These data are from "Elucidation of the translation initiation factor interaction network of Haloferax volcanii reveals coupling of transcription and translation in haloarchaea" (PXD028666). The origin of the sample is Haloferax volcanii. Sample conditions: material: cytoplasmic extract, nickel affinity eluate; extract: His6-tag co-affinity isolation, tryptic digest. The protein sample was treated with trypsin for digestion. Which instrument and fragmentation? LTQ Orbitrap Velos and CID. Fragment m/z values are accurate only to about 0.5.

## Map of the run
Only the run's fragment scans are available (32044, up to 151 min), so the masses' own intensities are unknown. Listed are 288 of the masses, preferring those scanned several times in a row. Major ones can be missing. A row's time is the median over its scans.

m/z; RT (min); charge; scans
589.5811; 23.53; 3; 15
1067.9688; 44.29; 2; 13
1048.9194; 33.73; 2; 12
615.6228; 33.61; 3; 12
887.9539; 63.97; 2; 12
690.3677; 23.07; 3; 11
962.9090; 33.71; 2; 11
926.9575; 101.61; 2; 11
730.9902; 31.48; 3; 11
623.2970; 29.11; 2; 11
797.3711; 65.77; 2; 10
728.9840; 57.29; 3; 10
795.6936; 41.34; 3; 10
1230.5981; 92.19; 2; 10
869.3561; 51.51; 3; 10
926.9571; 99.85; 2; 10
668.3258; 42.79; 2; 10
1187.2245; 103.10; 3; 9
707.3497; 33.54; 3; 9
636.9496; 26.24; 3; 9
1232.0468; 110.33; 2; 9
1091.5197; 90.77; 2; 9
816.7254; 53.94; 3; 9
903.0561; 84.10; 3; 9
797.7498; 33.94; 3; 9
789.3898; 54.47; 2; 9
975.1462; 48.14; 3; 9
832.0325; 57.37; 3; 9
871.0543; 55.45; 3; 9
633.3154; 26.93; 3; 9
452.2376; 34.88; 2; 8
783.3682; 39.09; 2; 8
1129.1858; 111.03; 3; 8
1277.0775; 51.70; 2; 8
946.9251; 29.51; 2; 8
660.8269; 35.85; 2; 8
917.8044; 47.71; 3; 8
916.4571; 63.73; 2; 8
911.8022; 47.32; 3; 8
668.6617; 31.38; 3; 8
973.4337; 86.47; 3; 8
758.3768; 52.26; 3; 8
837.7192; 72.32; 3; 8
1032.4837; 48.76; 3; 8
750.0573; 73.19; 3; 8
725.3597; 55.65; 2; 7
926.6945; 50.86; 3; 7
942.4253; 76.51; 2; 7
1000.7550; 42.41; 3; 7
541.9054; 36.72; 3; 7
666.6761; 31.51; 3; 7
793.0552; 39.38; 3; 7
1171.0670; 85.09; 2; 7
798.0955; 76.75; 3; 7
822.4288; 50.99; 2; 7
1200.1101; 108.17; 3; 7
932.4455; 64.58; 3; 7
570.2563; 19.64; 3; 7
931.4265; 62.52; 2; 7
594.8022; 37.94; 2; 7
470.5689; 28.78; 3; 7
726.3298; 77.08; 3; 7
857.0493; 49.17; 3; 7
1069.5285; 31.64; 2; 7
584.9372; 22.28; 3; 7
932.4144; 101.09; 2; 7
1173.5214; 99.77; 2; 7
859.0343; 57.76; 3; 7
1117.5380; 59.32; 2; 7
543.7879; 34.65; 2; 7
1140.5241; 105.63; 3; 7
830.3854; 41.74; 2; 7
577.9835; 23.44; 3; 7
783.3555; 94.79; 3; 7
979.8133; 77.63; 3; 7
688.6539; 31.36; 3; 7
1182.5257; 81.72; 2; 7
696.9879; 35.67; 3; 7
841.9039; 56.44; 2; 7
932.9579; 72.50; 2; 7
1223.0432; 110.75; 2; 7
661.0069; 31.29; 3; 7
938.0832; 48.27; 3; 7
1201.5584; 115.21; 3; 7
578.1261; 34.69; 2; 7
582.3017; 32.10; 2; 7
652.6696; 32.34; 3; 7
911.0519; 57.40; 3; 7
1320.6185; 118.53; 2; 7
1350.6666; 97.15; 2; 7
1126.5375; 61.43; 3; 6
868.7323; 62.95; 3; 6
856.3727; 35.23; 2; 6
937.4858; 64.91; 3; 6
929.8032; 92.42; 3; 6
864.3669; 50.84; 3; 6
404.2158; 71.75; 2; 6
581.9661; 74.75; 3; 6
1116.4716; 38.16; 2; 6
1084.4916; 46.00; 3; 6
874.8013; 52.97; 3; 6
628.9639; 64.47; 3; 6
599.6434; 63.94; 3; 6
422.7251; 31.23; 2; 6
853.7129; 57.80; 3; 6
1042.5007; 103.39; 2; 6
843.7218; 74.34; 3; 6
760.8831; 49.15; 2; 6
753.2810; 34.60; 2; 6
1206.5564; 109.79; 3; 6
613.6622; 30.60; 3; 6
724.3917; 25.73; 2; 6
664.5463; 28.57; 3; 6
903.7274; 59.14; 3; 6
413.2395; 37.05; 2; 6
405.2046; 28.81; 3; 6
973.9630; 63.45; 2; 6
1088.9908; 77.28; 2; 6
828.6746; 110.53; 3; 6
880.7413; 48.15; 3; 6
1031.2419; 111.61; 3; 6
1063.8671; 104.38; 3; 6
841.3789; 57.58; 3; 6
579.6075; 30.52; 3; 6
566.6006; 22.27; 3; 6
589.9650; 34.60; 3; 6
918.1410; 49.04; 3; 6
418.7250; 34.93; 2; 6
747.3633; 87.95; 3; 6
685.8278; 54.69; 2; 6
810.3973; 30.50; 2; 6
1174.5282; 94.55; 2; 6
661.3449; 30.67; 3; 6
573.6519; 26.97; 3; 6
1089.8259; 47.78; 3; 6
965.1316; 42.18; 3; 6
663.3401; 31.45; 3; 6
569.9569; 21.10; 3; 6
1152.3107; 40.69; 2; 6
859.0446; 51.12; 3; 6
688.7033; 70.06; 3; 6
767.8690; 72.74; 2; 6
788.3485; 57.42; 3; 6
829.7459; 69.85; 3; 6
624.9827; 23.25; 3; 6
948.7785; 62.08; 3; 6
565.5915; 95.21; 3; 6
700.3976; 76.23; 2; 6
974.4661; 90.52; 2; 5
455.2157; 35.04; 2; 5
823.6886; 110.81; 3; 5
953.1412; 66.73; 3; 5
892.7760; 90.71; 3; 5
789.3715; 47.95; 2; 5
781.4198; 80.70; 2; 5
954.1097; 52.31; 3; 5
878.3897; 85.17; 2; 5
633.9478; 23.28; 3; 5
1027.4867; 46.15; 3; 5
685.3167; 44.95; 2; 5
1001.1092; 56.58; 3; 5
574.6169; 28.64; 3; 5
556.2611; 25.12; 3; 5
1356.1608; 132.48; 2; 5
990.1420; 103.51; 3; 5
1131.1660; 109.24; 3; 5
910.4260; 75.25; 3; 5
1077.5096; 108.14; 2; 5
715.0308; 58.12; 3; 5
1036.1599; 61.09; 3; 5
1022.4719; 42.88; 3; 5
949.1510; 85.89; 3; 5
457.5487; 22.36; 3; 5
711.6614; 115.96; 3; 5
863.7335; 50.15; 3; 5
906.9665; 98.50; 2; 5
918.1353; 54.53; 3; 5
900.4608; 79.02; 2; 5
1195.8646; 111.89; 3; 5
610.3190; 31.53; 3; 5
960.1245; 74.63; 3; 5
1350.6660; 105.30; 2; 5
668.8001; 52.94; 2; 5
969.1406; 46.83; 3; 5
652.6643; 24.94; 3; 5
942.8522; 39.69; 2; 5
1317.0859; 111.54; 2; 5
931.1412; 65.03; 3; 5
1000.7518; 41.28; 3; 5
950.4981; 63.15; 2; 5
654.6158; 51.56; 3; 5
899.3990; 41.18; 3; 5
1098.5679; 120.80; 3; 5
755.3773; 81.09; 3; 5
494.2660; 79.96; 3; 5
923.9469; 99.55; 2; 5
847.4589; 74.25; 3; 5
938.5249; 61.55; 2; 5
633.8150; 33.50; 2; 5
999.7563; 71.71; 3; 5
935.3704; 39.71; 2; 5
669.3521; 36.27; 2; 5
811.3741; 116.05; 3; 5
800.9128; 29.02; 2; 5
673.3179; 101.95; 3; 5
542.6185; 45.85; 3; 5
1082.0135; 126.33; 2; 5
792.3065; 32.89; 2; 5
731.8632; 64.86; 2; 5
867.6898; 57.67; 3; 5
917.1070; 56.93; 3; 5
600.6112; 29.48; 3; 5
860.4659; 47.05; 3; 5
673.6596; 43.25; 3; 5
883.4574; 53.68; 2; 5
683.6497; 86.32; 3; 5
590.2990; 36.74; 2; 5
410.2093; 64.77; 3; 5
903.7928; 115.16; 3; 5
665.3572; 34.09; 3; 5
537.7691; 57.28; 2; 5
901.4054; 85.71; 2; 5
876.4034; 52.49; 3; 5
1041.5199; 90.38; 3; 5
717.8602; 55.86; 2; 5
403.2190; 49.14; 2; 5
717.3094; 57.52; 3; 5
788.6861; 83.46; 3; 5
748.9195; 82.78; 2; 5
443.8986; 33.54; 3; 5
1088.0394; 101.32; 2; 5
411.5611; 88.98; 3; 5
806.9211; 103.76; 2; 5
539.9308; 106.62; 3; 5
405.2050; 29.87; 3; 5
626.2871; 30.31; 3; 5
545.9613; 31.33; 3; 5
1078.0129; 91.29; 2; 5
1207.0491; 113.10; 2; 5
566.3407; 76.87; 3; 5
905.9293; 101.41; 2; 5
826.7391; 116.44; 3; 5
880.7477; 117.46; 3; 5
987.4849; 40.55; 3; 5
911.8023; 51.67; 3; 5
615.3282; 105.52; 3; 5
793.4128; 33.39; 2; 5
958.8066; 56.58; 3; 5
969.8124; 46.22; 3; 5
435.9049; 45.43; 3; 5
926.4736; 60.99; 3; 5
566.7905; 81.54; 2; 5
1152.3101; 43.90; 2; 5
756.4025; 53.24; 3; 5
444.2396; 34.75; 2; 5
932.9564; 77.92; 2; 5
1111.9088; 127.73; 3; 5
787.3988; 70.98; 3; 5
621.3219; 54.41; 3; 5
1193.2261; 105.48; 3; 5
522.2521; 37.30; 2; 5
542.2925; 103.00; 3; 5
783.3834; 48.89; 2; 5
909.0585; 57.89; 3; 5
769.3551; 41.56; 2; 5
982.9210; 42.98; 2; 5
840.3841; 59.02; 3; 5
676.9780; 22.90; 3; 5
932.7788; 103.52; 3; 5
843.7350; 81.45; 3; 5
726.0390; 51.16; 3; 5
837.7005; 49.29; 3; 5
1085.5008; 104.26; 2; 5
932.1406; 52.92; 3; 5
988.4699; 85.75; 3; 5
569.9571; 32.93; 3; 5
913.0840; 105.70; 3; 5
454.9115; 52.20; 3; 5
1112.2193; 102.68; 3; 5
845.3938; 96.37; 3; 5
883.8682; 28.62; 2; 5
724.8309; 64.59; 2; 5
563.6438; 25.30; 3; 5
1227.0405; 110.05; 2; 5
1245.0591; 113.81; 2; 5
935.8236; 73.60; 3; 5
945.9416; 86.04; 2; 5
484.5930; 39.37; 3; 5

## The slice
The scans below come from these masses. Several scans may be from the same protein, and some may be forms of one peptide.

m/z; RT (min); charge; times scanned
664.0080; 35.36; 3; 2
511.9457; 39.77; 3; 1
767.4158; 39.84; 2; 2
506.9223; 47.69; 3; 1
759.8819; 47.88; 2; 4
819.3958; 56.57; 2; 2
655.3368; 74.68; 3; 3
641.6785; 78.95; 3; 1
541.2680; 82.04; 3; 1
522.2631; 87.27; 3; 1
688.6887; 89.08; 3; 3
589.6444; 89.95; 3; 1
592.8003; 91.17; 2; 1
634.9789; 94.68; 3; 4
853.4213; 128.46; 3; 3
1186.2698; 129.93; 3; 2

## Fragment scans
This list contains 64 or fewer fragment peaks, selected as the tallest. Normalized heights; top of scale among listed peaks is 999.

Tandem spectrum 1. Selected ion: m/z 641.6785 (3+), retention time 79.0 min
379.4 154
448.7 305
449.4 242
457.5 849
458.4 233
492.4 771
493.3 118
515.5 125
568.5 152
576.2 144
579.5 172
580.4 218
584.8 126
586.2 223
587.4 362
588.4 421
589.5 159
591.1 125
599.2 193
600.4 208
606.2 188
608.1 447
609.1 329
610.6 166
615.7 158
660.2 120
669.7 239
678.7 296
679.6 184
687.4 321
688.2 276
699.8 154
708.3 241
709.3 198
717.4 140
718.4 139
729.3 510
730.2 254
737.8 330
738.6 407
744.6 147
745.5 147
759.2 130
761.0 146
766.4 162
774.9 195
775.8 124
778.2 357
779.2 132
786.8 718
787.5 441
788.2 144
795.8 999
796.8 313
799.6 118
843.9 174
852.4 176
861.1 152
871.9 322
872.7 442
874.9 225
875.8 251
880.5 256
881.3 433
Peptide call: YGLDTVVFDRGNAALRR [99%]
Protein: NAD(P)/FAD-dependent oxidoreductase (JK351_17155, A0A8T5C4U4)
Annotation:
b8 2+: 448.7
y8 2+: 457.5
y13 3+: 492.4
y5: 586.2
y16 3+: 587.4
y10 2+: 588.4
y12 2+: 687.4
y13 2+: 737.8
y14 2+: 795.8
b16 2+: 874.9
y16 2+: 880.5

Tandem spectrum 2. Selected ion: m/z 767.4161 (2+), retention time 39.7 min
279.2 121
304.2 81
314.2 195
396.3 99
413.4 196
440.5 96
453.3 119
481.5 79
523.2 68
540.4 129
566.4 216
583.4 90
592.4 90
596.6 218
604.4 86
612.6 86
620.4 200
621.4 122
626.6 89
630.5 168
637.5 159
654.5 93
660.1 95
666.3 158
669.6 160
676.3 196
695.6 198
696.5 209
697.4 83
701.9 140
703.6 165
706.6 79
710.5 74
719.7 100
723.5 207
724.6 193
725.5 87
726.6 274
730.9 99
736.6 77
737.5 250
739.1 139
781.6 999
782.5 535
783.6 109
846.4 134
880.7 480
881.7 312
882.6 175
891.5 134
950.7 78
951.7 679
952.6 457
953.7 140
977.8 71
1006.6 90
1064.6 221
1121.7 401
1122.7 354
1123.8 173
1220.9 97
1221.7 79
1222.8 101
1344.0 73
Peptide call: NAQVGIAVGQGGHVAR [99%]
Protein: NAD(P)/FAD-dependent oxidoreductase (JK351_17155, A0A8T5C4U4)
Annotation:
b3: 314.2
b4-NH3: 396.3
b4: 413.4
b5-NH3: 453.3
b6-NH3: 566.4
b6: 583.4
y6: 596.6
a7: 626.6
b7-NH3: 637.5
b7: 654.5
y7-H2O: 706.6
y15 2+: 710.5
b8-NH3: 736.6
y8: 781.6
y8 M+1: 782.5
y9: 880.7
y9 M+1: 881.7
y10: 951.7
y10 M+1: 952.6
b11-H2O: 977.8
y11: 1064.6
y12: 1121.7
y12 M+1: 1122.7
y13: 1220.9
y13 M+1: 1221.7

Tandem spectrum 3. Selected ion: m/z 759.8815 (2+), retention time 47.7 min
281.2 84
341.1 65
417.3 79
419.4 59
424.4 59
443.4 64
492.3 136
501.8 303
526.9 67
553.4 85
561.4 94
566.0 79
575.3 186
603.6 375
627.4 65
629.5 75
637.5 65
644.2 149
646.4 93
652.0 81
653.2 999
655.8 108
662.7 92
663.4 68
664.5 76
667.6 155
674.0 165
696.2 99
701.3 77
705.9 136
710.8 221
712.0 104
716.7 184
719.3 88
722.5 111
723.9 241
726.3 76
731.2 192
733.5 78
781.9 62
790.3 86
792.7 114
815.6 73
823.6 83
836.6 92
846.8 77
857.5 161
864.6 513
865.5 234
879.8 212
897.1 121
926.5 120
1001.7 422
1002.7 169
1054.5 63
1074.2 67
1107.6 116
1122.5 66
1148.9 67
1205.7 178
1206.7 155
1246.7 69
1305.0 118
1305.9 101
Peptide call: TIVGFHDSTGETVR [99%]
Protein: Uncharacterized protein (JK351_12055, A0A8T5C3K6)
Annotation:
y5: 561.4
y10-H2O 2+: 566.0
y11 2+: 603.6
a6: 627.4
b6-H2O: 637.5
y12 2+: 653.2
b8: 857.5
y8: 864.6
y8 M+1: 865.5
y9: 1001.7
y9 M+1: 1002.7
y11: 1205.7
y11 M+1: 1206.7

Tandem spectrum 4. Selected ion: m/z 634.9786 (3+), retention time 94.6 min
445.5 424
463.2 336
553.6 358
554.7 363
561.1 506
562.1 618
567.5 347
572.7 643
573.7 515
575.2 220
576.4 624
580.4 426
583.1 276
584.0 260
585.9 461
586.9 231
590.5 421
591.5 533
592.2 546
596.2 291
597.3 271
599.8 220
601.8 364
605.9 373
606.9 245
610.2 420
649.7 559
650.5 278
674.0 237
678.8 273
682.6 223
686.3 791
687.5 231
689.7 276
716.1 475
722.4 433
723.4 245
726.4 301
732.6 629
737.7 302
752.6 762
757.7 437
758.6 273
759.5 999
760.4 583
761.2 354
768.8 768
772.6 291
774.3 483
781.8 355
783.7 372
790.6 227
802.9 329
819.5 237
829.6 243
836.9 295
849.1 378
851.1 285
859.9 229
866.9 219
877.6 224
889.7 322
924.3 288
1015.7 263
Peptide call: ERGFPGDLAAHYDWLR [70%]; something else [30%]
Protein: NAD(P)/FAD-dependent oxidoreductase (JK351_17155, A0A8T5C4U4), if the peptide is right
Annotation:
y9 2+: 572.7
b11 2+: 576.4
y5: 752.6
y6: 889.7

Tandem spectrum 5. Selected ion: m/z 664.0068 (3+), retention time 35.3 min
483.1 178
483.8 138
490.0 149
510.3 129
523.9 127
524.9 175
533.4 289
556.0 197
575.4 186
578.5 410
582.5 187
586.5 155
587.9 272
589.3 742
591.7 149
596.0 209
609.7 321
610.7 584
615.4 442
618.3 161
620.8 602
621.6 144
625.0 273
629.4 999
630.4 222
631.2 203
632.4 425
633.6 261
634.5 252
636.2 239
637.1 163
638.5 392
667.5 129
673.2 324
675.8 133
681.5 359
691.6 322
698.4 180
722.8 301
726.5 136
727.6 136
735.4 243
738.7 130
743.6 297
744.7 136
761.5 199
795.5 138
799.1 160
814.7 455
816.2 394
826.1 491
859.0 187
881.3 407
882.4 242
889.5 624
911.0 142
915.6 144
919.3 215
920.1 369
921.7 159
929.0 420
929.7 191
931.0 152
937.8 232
Peptide call: LVQIRHDGEQANPEEVR [95%]
Protein: Uncharacterized protein (JK351_12055, A0A8T5C3K6)
Annotation:
b5: 610.7
y5: 629.4
y5 M+1: 630.4
b12 2+: 681.5
y6: 743.6
y6 M+1: 744.7
y7: 814.7
y15 2+: 889.5

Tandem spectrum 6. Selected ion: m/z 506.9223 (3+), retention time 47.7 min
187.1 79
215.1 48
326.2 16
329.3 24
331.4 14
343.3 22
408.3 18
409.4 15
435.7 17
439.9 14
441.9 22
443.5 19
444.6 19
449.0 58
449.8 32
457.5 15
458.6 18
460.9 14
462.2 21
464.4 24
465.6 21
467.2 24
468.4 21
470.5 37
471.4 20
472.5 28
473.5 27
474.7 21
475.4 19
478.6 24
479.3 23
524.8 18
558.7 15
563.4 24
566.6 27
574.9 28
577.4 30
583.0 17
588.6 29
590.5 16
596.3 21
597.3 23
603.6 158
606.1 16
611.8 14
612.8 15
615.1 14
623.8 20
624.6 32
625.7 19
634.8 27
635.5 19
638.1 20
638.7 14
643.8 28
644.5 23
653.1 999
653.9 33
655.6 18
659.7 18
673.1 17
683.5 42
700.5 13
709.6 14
Peptide call: TIVGFHDSTGETVR [99%]
Protein: Uncharacterized protein (JK351_12055, A0A8T5C3K6)
Annotation:
b2: 215.1
y10 2+: 574.9
y11 2+: 603.6
y12 2+: 653.1

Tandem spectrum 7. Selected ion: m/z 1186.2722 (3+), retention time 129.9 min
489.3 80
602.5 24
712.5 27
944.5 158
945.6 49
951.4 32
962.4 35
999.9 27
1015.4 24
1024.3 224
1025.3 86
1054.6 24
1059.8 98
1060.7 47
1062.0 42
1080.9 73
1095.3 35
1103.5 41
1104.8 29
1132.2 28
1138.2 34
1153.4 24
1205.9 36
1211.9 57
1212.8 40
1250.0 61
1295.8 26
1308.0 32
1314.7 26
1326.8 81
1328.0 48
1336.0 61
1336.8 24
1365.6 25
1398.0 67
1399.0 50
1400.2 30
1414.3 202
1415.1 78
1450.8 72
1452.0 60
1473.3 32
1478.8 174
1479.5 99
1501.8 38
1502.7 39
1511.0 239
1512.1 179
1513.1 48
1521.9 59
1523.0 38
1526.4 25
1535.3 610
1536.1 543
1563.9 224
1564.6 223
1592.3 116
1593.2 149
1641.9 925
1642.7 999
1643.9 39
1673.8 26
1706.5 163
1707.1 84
Peptide call: LVETIGTERVLDALPDEALADYLDGRELGGVEQ [90%]
Protein: NAD(P)/FAD-dependent oxidoreductase (JK351_17155, A0A8T5C4U4)
Annotation:
y5: 489.3
y6: 602.5
y9: 944.5
y9 M+1: 945.6
b18 2+: 962.4
y19 2+: 1024.3
y10: 1059.8
y10 M+1: 1060.7
b11: 1211.9
b11 M+1: 1212.8
b23 2+: 1250.0
b12: 1326.8
b12 M+1: 1328.0
b13: 1398.0
b13 M+1: 1399.0
y13: 1450.8
y13 M+1: 1452.0
b14: 1511.0
b14 M+1: 1512.1
y14: 1521.9
y14 M+1: 1523.0

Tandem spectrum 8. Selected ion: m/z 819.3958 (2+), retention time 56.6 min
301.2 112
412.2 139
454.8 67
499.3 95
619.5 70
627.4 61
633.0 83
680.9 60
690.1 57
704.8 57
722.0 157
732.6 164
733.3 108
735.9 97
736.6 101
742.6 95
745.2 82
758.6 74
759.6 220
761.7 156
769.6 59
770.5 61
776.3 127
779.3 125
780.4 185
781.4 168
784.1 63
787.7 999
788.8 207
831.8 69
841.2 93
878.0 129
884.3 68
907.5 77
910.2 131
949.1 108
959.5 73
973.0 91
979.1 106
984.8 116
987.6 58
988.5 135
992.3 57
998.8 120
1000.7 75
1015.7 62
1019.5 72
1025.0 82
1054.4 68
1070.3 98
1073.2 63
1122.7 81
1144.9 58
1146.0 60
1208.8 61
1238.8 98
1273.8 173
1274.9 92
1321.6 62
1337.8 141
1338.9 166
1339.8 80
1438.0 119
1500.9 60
Peptide call: HYEEM(+15.99)TVLLTETR [90%]
Protein: Uncharacterized protein (JK351_12055, A0A8T5C3K6)
Annotation:
b2: 301.2
b3-H2O: 412.2
y5: 619.5
y6: 732.6
b8: 1019.5
y10: 1208.8
y11: 1337.8
y12: 1500.9

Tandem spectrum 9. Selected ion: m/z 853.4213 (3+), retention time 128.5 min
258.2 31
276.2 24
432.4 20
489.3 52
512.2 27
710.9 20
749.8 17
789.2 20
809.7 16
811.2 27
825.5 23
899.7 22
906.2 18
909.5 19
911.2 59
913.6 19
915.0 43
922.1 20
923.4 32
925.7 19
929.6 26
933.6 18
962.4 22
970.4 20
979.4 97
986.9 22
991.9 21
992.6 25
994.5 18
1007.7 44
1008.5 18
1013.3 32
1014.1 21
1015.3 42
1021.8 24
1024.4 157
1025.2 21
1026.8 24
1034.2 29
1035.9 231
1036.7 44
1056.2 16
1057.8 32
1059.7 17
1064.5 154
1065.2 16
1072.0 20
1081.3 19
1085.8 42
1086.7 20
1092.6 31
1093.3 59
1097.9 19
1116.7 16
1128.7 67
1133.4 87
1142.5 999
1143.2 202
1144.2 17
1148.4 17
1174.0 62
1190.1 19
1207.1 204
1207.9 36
Against scan 7, the neutral mass is about 998.55 Da lighter. The peaks in common include scan 7's y5 and y19 2+. Moved by the same mass: that scan's b14 to 512.2 (b5 here).
Peptide call: VLDALPDEALADYLDGRELGGVEQ [90%]
Protein: NAD(P)/FAD-dependent oxidoreductase (JK351_17155, A0A8T5C4U4)
Annotation:
y2-H2O: 258.2
y2: 276.2
y4: 432.4
y5: 489.3
b5: 512.2
b18 2+: 979.4
y19 2+: 1024.4
b19 2+: 1035.9
b20 2+: 1064.5
b21 2+: 1092.6
b22-H2O 2+ or b22-NH3 2+: 1133.4
b22 2+: 1142.5

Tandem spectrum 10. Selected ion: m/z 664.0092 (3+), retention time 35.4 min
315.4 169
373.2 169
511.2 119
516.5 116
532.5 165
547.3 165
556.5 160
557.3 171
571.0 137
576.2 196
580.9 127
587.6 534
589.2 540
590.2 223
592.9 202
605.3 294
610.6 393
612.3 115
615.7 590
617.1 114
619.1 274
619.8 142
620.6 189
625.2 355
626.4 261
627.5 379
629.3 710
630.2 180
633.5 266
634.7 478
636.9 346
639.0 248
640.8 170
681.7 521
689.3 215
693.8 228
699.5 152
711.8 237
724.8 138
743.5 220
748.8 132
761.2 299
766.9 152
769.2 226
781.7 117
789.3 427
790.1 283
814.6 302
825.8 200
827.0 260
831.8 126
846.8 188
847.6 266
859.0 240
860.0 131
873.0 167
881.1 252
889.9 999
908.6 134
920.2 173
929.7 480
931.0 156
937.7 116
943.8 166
The same precursor as scan 5 and at about the same time. The peaks in common include that scan's b5, b12 2+, y5, y6, y7 and y15 2+.
Peptide call: LVQIRHDGEQANPEEVR [99%]
Protein: Uncharacterized protein (JK351_12055, A0A8T5C3K6)
Annotation:
y4: 532.5
b10 2+: 589.2
b5: 610.6
b11-H2O 2+: 615.7
y5: 629.3
y5 M+1: 630.2
b12 2+: 681.7
y6: 743.5
y13 2+: 769.2
y7: 814.6
y14 2+: 825.8
b15 2+: 859.0
y15 2+: 889.9
b16 2+: 908.6

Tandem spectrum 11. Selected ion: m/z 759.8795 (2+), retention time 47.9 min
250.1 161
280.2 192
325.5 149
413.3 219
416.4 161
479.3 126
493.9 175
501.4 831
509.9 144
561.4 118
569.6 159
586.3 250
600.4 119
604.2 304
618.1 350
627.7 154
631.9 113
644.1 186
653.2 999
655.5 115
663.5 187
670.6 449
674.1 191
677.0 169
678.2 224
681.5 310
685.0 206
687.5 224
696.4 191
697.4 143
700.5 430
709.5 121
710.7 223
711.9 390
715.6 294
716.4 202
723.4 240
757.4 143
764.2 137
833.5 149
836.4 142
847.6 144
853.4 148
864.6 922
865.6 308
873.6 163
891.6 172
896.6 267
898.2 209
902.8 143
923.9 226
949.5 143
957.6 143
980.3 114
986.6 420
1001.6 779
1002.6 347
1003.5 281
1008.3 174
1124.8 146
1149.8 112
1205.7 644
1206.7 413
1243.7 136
The same precursor as scan 3 and at about the same time. Recurring here: that scan's y5, y8, y9, y11 and y12 2+.
Peptide call: TIVGFHDSTGETVR [90%]
Protein: Uncharacterized protein (JK351_12055, A0A8T5C3K6)
Annotation:
y9 2+: 501.4
y5: 561.4
y12 2+: 653.2
b6: 655.5
y13 2+: 709.5
y8: 864.6
y8 M+1: 865.6
y9: 1001.6
y9 M+1: 1002.6
y11: 1205.7
y11 M+1: 1206.7

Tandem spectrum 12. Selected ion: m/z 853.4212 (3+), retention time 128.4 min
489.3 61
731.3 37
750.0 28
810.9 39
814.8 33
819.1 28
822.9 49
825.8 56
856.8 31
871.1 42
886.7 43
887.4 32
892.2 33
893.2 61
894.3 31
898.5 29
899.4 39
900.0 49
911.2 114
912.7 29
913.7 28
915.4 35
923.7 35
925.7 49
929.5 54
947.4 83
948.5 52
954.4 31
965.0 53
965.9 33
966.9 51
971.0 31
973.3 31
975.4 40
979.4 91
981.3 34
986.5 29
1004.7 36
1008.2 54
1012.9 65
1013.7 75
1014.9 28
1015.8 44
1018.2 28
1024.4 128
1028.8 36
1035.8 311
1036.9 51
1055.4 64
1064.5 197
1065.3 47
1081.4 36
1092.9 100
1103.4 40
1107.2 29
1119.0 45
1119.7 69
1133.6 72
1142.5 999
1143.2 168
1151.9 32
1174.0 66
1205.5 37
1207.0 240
Same precursor as scan 9 and at about the same time. Recurring here: that scan's b18 2+, b19 2+, b20 2+, b21 2+, b22 2+, y5 and y19 2+.
Peptide call: VLDALPDEALADYLDGRELGGVEQ [90%]
Protein: NAD(P)/FAD-dependent oxidoreductase (JK351_17155, A0A8T5C4U4)
Annotation:
y5: 489.3
y7: 731.3
y8: 887.4
b18 2+: 979.4
y19 2+: 1024.4
b19 2+: 1035.8
b20 2+: 1064.5
b21 2+: 1092.9
b22 2+: 1142.5
b23 2+: 1207.0

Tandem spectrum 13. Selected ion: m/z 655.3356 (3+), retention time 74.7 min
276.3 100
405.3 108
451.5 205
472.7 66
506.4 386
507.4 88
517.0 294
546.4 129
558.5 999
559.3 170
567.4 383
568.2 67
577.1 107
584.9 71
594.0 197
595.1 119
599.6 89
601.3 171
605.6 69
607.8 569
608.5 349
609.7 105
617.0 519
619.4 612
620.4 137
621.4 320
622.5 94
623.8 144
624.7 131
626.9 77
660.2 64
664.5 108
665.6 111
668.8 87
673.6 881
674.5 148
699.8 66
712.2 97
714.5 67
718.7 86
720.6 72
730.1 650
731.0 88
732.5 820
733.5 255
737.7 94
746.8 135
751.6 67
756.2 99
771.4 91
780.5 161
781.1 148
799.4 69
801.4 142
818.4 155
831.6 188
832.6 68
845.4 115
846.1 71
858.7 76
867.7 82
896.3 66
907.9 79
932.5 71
Peptide call: SVRHYEEMTVLLTETR [99%]
Protein: Uncharacterized protein (JK351_12055, A0A8T5C3K6)
Annotation:
y2: 276.3
y3: 405.3
b7 2+: 451.5
y4: 506.4
y4 M+1: 507.4
b8 2+: 517.0
b9-H2O 2+: 558.5
b9 2+: 567.4
b10-H2O 2+: 607.8
b10 2+: 617.0
y5: 619.4
y5 M+1: 620.4
b11 2+: 673.6
y6-H2O: 714.5
b12 2+: 730.1
y6: 732.5
y6 M+1: 733.5
b13 2+: 780.5
y7: 831.6
y7 M+1: 832.6
y8: 932.5

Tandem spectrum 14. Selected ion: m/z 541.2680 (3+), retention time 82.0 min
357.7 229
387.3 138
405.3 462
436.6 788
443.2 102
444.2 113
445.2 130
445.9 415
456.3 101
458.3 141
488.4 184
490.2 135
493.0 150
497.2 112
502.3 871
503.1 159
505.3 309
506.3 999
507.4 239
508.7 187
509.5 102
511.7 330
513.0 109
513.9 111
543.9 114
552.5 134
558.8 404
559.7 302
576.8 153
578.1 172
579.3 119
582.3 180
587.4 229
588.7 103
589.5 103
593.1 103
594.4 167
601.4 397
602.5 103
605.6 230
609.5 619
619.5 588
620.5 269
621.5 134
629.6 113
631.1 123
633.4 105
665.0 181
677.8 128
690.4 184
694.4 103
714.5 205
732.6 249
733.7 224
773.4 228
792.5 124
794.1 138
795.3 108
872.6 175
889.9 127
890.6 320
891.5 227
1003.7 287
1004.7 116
Compared with scan 13, the neutral mass is about 342.20 Da lighter. Shared peaks include that scan's y3, y4, y5 and y6. Shifted by that mass, divided by the ion's charge: that scan's b10 2+ to 445.9 (b7 2+ here), b11 2+ to 502.3 (b8 2+ here), b12 2+ to 558.8 (b9 2+ here), b13 2+ to 609.5 (b10 2+ here).
Peptide call: HYEEMTVLLTETR [99%]
Protein: Uncharacterized protein (JK351_12055, A0A8T5C3K6)
Annotation:
y3-H2O or b6-H2O 2+: 387.3
y3: 405.3
b7 2+: 445.9
y4-H2O: 488.4
b8 2+: 502.3
y4: 506.3
y4 M+1: 507.4
b9 2+: 558.8
b10 2+: 609.5
y5: 619.5
y5 M+1: 620.5
b5: 690.4
y6: 732.6
b6-H2O: 773.4
b7: 890.6
b7 M+1: 891.5

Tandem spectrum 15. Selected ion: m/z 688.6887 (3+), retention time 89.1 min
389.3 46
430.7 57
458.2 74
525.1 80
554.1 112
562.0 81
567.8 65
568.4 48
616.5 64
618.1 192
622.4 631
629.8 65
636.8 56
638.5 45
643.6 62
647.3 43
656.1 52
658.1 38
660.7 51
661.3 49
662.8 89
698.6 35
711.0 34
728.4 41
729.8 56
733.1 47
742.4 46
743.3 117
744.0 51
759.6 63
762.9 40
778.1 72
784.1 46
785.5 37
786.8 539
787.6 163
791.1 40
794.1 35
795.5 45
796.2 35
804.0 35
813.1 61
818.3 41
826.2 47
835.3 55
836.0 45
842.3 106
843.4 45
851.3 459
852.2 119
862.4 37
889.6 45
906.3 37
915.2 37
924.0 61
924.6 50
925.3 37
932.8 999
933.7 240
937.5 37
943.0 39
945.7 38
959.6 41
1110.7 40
Peptide call: SLYESIHQFVGERETLR [99%]
Protein: Uncharacterized protein (JK351_12055, A0A8T5C3K6)
Annotation:
y3: 389.3
y9 2+: 554.1
y10 2+: 618.1
y15 3+ or b11-H2O 2+: 622.4
y12 2+: 743.3
y13 2+: 786.8
y14 2+: 851.3
y15 2+: 932.8
y8: 959.6

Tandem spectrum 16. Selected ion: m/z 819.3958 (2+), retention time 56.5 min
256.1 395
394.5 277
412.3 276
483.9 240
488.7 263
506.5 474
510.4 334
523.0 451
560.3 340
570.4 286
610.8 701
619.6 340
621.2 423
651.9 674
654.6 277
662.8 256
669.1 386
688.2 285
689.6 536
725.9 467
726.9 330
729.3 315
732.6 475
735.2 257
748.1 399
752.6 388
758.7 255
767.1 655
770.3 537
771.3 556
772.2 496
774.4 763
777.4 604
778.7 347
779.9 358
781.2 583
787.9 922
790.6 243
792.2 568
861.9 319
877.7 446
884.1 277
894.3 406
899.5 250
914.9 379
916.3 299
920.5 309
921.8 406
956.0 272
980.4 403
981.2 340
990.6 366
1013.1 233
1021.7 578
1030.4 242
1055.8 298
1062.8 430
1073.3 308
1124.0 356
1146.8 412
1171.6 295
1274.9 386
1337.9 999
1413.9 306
Same precursor as scan 8 and at about the same time. The peaks in common include scan 8's y5, y6 and y11.
Peptide call: HYEEM(+15.99)TVLLTETR [90%]
Protein: Uncharacterized protein (JK351_12055, A0A8T5C3K6)
Annotation:
b3-H2O: 412.3
y4: 506.5
y5: 619.6
b5-H2O: 688.2
y6: 732.6
y11: 1337.9

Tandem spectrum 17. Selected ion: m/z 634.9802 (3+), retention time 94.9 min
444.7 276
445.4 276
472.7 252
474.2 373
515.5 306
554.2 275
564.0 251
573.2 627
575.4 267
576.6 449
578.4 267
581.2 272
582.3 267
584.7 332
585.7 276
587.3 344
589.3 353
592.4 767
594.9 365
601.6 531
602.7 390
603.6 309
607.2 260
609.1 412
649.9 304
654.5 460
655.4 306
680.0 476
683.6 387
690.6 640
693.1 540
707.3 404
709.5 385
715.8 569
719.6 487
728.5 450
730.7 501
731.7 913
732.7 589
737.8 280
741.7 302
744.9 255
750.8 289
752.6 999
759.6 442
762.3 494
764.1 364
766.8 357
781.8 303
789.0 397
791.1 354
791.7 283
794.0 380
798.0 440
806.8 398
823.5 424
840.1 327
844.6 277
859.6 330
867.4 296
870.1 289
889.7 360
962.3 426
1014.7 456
Peptide call: ERGFPGDLAAHYDWLR [99%]
Protein: NAD(P)/FAD-dependent oxidoreductase (JK351_17155, A0A8T5C4U4)
Annotation:
y6 2+: 445.4
b9 2+: 472.7
y9-H2O 2+: 564.0
y9 2+: 573.2
b11 2+: 576.6
y4: 589.3
y5: 752.6
b7: 759.6
y6: 889.7
b10: 1014.7

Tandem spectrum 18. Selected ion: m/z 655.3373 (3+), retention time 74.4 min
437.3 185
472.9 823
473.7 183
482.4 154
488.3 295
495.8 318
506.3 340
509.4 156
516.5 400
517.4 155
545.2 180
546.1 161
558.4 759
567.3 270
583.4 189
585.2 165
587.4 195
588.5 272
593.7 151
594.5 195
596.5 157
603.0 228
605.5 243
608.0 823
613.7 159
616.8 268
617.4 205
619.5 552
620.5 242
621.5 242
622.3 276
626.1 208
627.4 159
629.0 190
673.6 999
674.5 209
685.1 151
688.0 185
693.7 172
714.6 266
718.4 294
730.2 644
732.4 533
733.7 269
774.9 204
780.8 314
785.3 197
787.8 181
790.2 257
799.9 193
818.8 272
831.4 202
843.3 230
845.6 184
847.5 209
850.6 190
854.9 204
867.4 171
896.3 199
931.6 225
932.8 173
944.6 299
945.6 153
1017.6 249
Same precursor as scan 13 and at about the same time. Recurring here: scan 13's b10 2+, b11 2+, b12 2+, b13 2+, y4, y5, y6 and y7.
Peptide call: SVRHYEEMTVLLTETR [90%]
Protein: Uncharacterized protein (JK351_12055, A0A8T5C3K6)
Annotation:
y4: 506.3
b8 2+: 516.5
b9-H2O 2+: 558.4
b9 2+: 567.3
b10-H2O 2+: 608.0
b10 2+: 616.8
y5: 619.5
y5 M+1: 620.5
b11 2+: 673.6
b12 2+: 730.2
y6: 732.4
b13 2+: 780.8
y7: 831.4

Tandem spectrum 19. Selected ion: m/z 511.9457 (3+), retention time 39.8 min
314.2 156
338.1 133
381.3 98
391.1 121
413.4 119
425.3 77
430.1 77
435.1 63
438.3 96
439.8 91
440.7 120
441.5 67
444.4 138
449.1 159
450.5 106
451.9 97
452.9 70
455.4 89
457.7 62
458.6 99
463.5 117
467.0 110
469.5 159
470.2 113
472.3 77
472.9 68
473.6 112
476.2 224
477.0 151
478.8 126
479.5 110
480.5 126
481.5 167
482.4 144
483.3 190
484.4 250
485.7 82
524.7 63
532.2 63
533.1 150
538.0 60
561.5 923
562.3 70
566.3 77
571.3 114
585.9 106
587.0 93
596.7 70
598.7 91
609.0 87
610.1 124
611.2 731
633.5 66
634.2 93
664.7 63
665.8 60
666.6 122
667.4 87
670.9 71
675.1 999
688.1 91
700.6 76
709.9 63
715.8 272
Peptide call: NAQVGIAVGQGGHVAR [99%]
Protein: NAD(P)/FAD-dependent oxidoreductase (JK351_17155, A0A8T5C4U4)
Annotation:
b3: 314.2
b4: 413.4
b5: 470.2
y11 2+: 533.1
y12 2+: 561.5
y13 2+: 611.2
y14 2+: 675.1

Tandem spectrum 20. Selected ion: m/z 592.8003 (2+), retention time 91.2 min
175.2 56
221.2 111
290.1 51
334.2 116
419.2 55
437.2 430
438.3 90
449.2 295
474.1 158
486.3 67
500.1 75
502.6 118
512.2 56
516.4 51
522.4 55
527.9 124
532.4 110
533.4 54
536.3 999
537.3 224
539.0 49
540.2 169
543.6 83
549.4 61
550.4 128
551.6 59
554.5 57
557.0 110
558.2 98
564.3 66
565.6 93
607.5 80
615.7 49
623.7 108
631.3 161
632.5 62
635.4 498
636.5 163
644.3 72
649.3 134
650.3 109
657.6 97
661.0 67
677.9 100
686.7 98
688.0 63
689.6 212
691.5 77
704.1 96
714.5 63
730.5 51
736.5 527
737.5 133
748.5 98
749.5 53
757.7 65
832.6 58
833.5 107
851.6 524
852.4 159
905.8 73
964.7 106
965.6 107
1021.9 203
Peptide call: YGLDTVVFDR [99%]
Protein: NAD(P)/FAD-dependent oxidoreductase (JK351_17155, A0A8T5C4U4)
Annotation:
y1: 175.2
b2: 221.2
y2: 290.1
b3: 334.2
y3-H2O: 419.2
y3: 437.2
y3 M+1: 438.3
b4: 449.2
a5: 522.4
y4: 536.3
y4 M+1: 537.3
b5: 550.4
b5 M+1: 551.6
b6-H2O: 631.3
b6-H2O M+1: 632.5
y5: 635.4
y5 M+1: 636.5
b6: 649.3
b7-H2O: 730.5
y6: 736.5
y6 M+1: 737.5
b7: 748.5
b7 M+1: 749.5
y7-H2O: 833.5
y7: 851.6
y7 M+1: 852.4
y8: 964.7

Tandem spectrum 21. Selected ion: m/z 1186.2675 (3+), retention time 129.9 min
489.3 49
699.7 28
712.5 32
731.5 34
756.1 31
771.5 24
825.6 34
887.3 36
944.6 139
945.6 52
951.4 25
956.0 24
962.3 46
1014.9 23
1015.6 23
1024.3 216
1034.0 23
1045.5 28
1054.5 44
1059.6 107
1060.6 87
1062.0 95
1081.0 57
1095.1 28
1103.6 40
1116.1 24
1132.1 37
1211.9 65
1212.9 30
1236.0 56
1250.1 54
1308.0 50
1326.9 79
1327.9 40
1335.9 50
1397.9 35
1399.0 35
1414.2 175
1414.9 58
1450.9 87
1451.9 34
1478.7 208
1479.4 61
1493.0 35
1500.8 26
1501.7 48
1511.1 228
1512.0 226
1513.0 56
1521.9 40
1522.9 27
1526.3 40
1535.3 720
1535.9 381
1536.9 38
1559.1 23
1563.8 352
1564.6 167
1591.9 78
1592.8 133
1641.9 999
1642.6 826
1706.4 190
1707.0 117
The same precursor as scan 7 and at about the same time. Shared peaks include that scan's b14, b18 2+, y5, y9, y10, y13, y14 and y19 2+.
Peptide call: LVETIGTERVLDALPDEALADYLDGRELGGVEQ [99%]
Protein: NAD(P)/FAD-dependent oxidoreductase (JK351_17155, A0A8T5C4U4)
Annotation:
y5: 489.3
b13 2+: 699.7
y7: 731.5
b14 2+: 756.1
b8-H2O: 825.6
y9: 944.6
y9 M+1: 945.6
b18 2+: 962.3
y19 2+: 1024.3
y10: 1059.6
y10 M+1: 1060.6
b30 3+: 1062.0
b11: 1211.9
b11 M+1: 1212.9
b12: 1326.9
b12 M+1: 1327.9
b13: 1397.9
b13 M+1: 1399.0
b26 2+: 1414.2
y13: 1450.9
y13 M+1: 1451.9
b27 2+: 1478.7
b14: 1511.1
b14 M+1: 1512.0
y14: 1521.9
y14 M+1: 1522.9
b29 2+: 1563.8
b30 2+: 1591.9

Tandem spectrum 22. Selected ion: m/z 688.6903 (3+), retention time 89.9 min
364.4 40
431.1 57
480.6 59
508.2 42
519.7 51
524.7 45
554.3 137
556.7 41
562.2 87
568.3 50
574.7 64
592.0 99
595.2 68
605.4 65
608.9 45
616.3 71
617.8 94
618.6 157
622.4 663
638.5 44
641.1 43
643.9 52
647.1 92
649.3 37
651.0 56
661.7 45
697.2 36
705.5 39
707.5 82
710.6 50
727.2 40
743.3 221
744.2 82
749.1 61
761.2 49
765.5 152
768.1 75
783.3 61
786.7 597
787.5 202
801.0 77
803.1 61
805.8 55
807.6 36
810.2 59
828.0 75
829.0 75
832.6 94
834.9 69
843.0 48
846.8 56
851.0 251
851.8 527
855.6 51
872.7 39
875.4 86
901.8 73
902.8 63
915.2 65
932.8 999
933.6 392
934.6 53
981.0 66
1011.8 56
The same precursor as scan 15. Recurring here: that scan's y10 2+, y12 2+, y13 2+, y14 2+ and y15 2+.
Peptide call: SLYESIHQFVGERETLR [98%]
Protein: Uncharacterized protein (JK351_12055, A0A8T5C3K6)
Annotation:
y10 2+: 617.8
y15 3+ or b11-H2O 2+: 622.4
y12 2+: 743.3
y13 2+: 786.7
y14 2+: 851.0
y15 2+: 932.8

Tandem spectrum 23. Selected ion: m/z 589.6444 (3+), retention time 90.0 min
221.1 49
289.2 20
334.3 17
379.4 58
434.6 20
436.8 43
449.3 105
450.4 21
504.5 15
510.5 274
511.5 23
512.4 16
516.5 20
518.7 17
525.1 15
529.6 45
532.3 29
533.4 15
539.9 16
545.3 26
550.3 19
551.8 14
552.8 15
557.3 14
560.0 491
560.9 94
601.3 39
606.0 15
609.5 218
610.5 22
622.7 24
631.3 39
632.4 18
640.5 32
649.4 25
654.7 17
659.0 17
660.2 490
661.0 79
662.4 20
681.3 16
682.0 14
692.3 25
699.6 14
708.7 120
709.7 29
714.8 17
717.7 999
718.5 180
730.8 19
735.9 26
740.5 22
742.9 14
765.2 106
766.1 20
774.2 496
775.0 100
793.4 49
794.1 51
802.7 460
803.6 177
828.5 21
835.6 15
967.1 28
Relative to scan 1, the neutral mass is about 156.10 Da lighter. Moved by the same mass, divided by the ion's charge: scan 1's y8 2+ to 379.4 (y7 2+ here), y10 2+ to 510.5 (y9 2+ here), y12 2+ to 609.5 (y11 2+ here), y13 2+ to 660.2 (y12 2+ here), y14 2+ to 717.7 (y13 2+ here).
Peptide call: YGLDTVVFDRGNAALR [99%]
Protein: NAD(P)/FAD-dependent oxidoreductase (JK351_17155, A0A8T5C4U4)
Annotation:
b2: 221.1
y7 2+: 379.4
y8 2+: 436.8
b4: 449.3
b4 M+1: 450.4
y9 2+: 510.5
b5-H2O: 532.3
y10 2+: 560.0
y6: 601.3
y11 2+: 609.5
b6-H2O: 631.3
b6-H2O M+1: 632.4
b6: 649.4
y12 2+: 660.2
y13-H2O 2+ or y13-NH3 2+: 708.7
y13 2+: 717.7
y14-H2O 2+ or y14-NH3 2+: 765.2
y14 2+: 774.2
y15 2+: 802.7

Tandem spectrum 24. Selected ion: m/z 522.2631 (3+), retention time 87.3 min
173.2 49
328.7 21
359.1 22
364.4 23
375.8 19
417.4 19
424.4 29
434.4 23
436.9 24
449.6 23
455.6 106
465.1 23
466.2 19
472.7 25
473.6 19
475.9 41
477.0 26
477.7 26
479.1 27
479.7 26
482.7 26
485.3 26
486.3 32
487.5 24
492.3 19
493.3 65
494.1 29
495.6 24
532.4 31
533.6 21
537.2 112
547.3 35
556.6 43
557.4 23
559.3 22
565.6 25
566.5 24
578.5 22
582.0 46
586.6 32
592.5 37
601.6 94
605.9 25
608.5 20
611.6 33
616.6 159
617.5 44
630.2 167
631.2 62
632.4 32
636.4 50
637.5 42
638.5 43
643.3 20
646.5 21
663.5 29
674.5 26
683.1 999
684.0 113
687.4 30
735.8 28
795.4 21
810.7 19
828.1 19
Against scan 15, this peptide measures about 499.28 Da lighter. Shifted by that mass, divided by the ion's charge: that scan's y13 2+ to 537.2 (y9 2+ here), y14 2+ to 601.6 (y10 2+ here), y15 2+ to 683.1 (y11 2+ here).
Peptide call: SLYESIHQFVGER [95%]
Protein: Uncharacterized protein (JK351_12055, A0A8T5C3K6)
Annotation:
y11 3+: 455.6
y9 2+: 537.2
y10 2+: 601.6
y11 2+: 683.1

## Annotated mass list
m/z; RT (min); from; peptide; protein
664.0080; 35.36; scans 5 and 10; LVQIRHDGEQANPEEVR; Uncharacterized protein (A0A8T5C3K6)
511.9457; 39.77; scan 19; NAQVGIAVGQGGHVAR; NAD(P)/FAD-dependent oxidoreductase (A0A8T5C4U4)
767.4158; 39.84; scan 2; NAQVGIAVGQGGHVAR; NAD(P)/FAD-dependent oxidoreductase (A0A8T5C4U4)
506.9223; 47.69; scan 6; TIVGFHDSTGETVR; Uncharacterized protein (A0A8T5C3K6)
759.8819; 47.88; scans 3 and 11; TIVGFHDSTGETVR; Uncharacterized protein (A0A8T5C3K6)
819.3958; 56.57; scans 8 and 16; HYEEM(+15.99)TVLLTETR; Uncharacterized protein (A0A8T5C3K6)
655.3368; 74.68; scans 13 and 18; SVRHYEEMTVLLTETR; Uncharacterized protein (A0A8T5C3K6)
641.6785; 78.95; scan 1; YGLDTVVFDRGNAALRR; NAD(P)/FAD-dependent oxidoreductase (A0A8T5C4U4)
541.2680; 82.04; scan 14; HYEEMTVLLTETR; Uncharacterized protein (A0A8T5C3K6)
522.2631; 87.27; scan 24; SLYESIHQFVGER; Uncharacterized protein (A0A8T5C3K6)
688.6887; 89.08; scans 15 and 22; SLYESIHQFVGERETLR; Uncharacterized protein (A0A8T5C3K6)
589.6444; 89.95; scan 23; YGLDTVVFDRGNAALR; NAD(P)/FAD-dependent oxidoreductase (A0A8T5C4U4)
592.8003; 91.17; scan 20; YGLDTVVFDR; NAD(P)/FAD-dependent oxidoreductase (A0A8T5C4U4)
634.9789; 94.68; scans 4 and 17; ERGFPGDLAAHYDWLR; NAD(P)/FAD-dependent oxidoreductase (A0A8T5C4U4)
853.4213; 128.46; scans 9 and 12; VLDALPDEALADYLDGRELGGVEQ; NAD(P)/FAD-dependent oxidoreductase (A0A8T5C4U4)
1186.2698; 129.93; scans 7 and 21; LVETIGTERVLDALPDEALADYLDGRELGGVEQ; NAD(P)/FAD-dependent oxidoreductase (A0A8T5C4U4)

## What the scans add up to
- Scans 1, 2, 7, 9, 12, 17, 19, 20, 21 and 23: 7 peptides of NAD(P)/FAD-dependent oxidoreductase (JK351_17155, A0A8T5C4U4). These scans cover residues 32-48, 192-207, 216-231 and 297-329 of its 329 residues. Scan 4 may belong here too.
- Scans 3, 5, 6, 8, 10, 11, 13, 14, 15, 16, 18, 22 and 24: 6 peptides of Uncharacterized protein (JK351_12055, A0A8T5C3K6). These scans cover residues 2-51 and 75-88 of its 119 residues.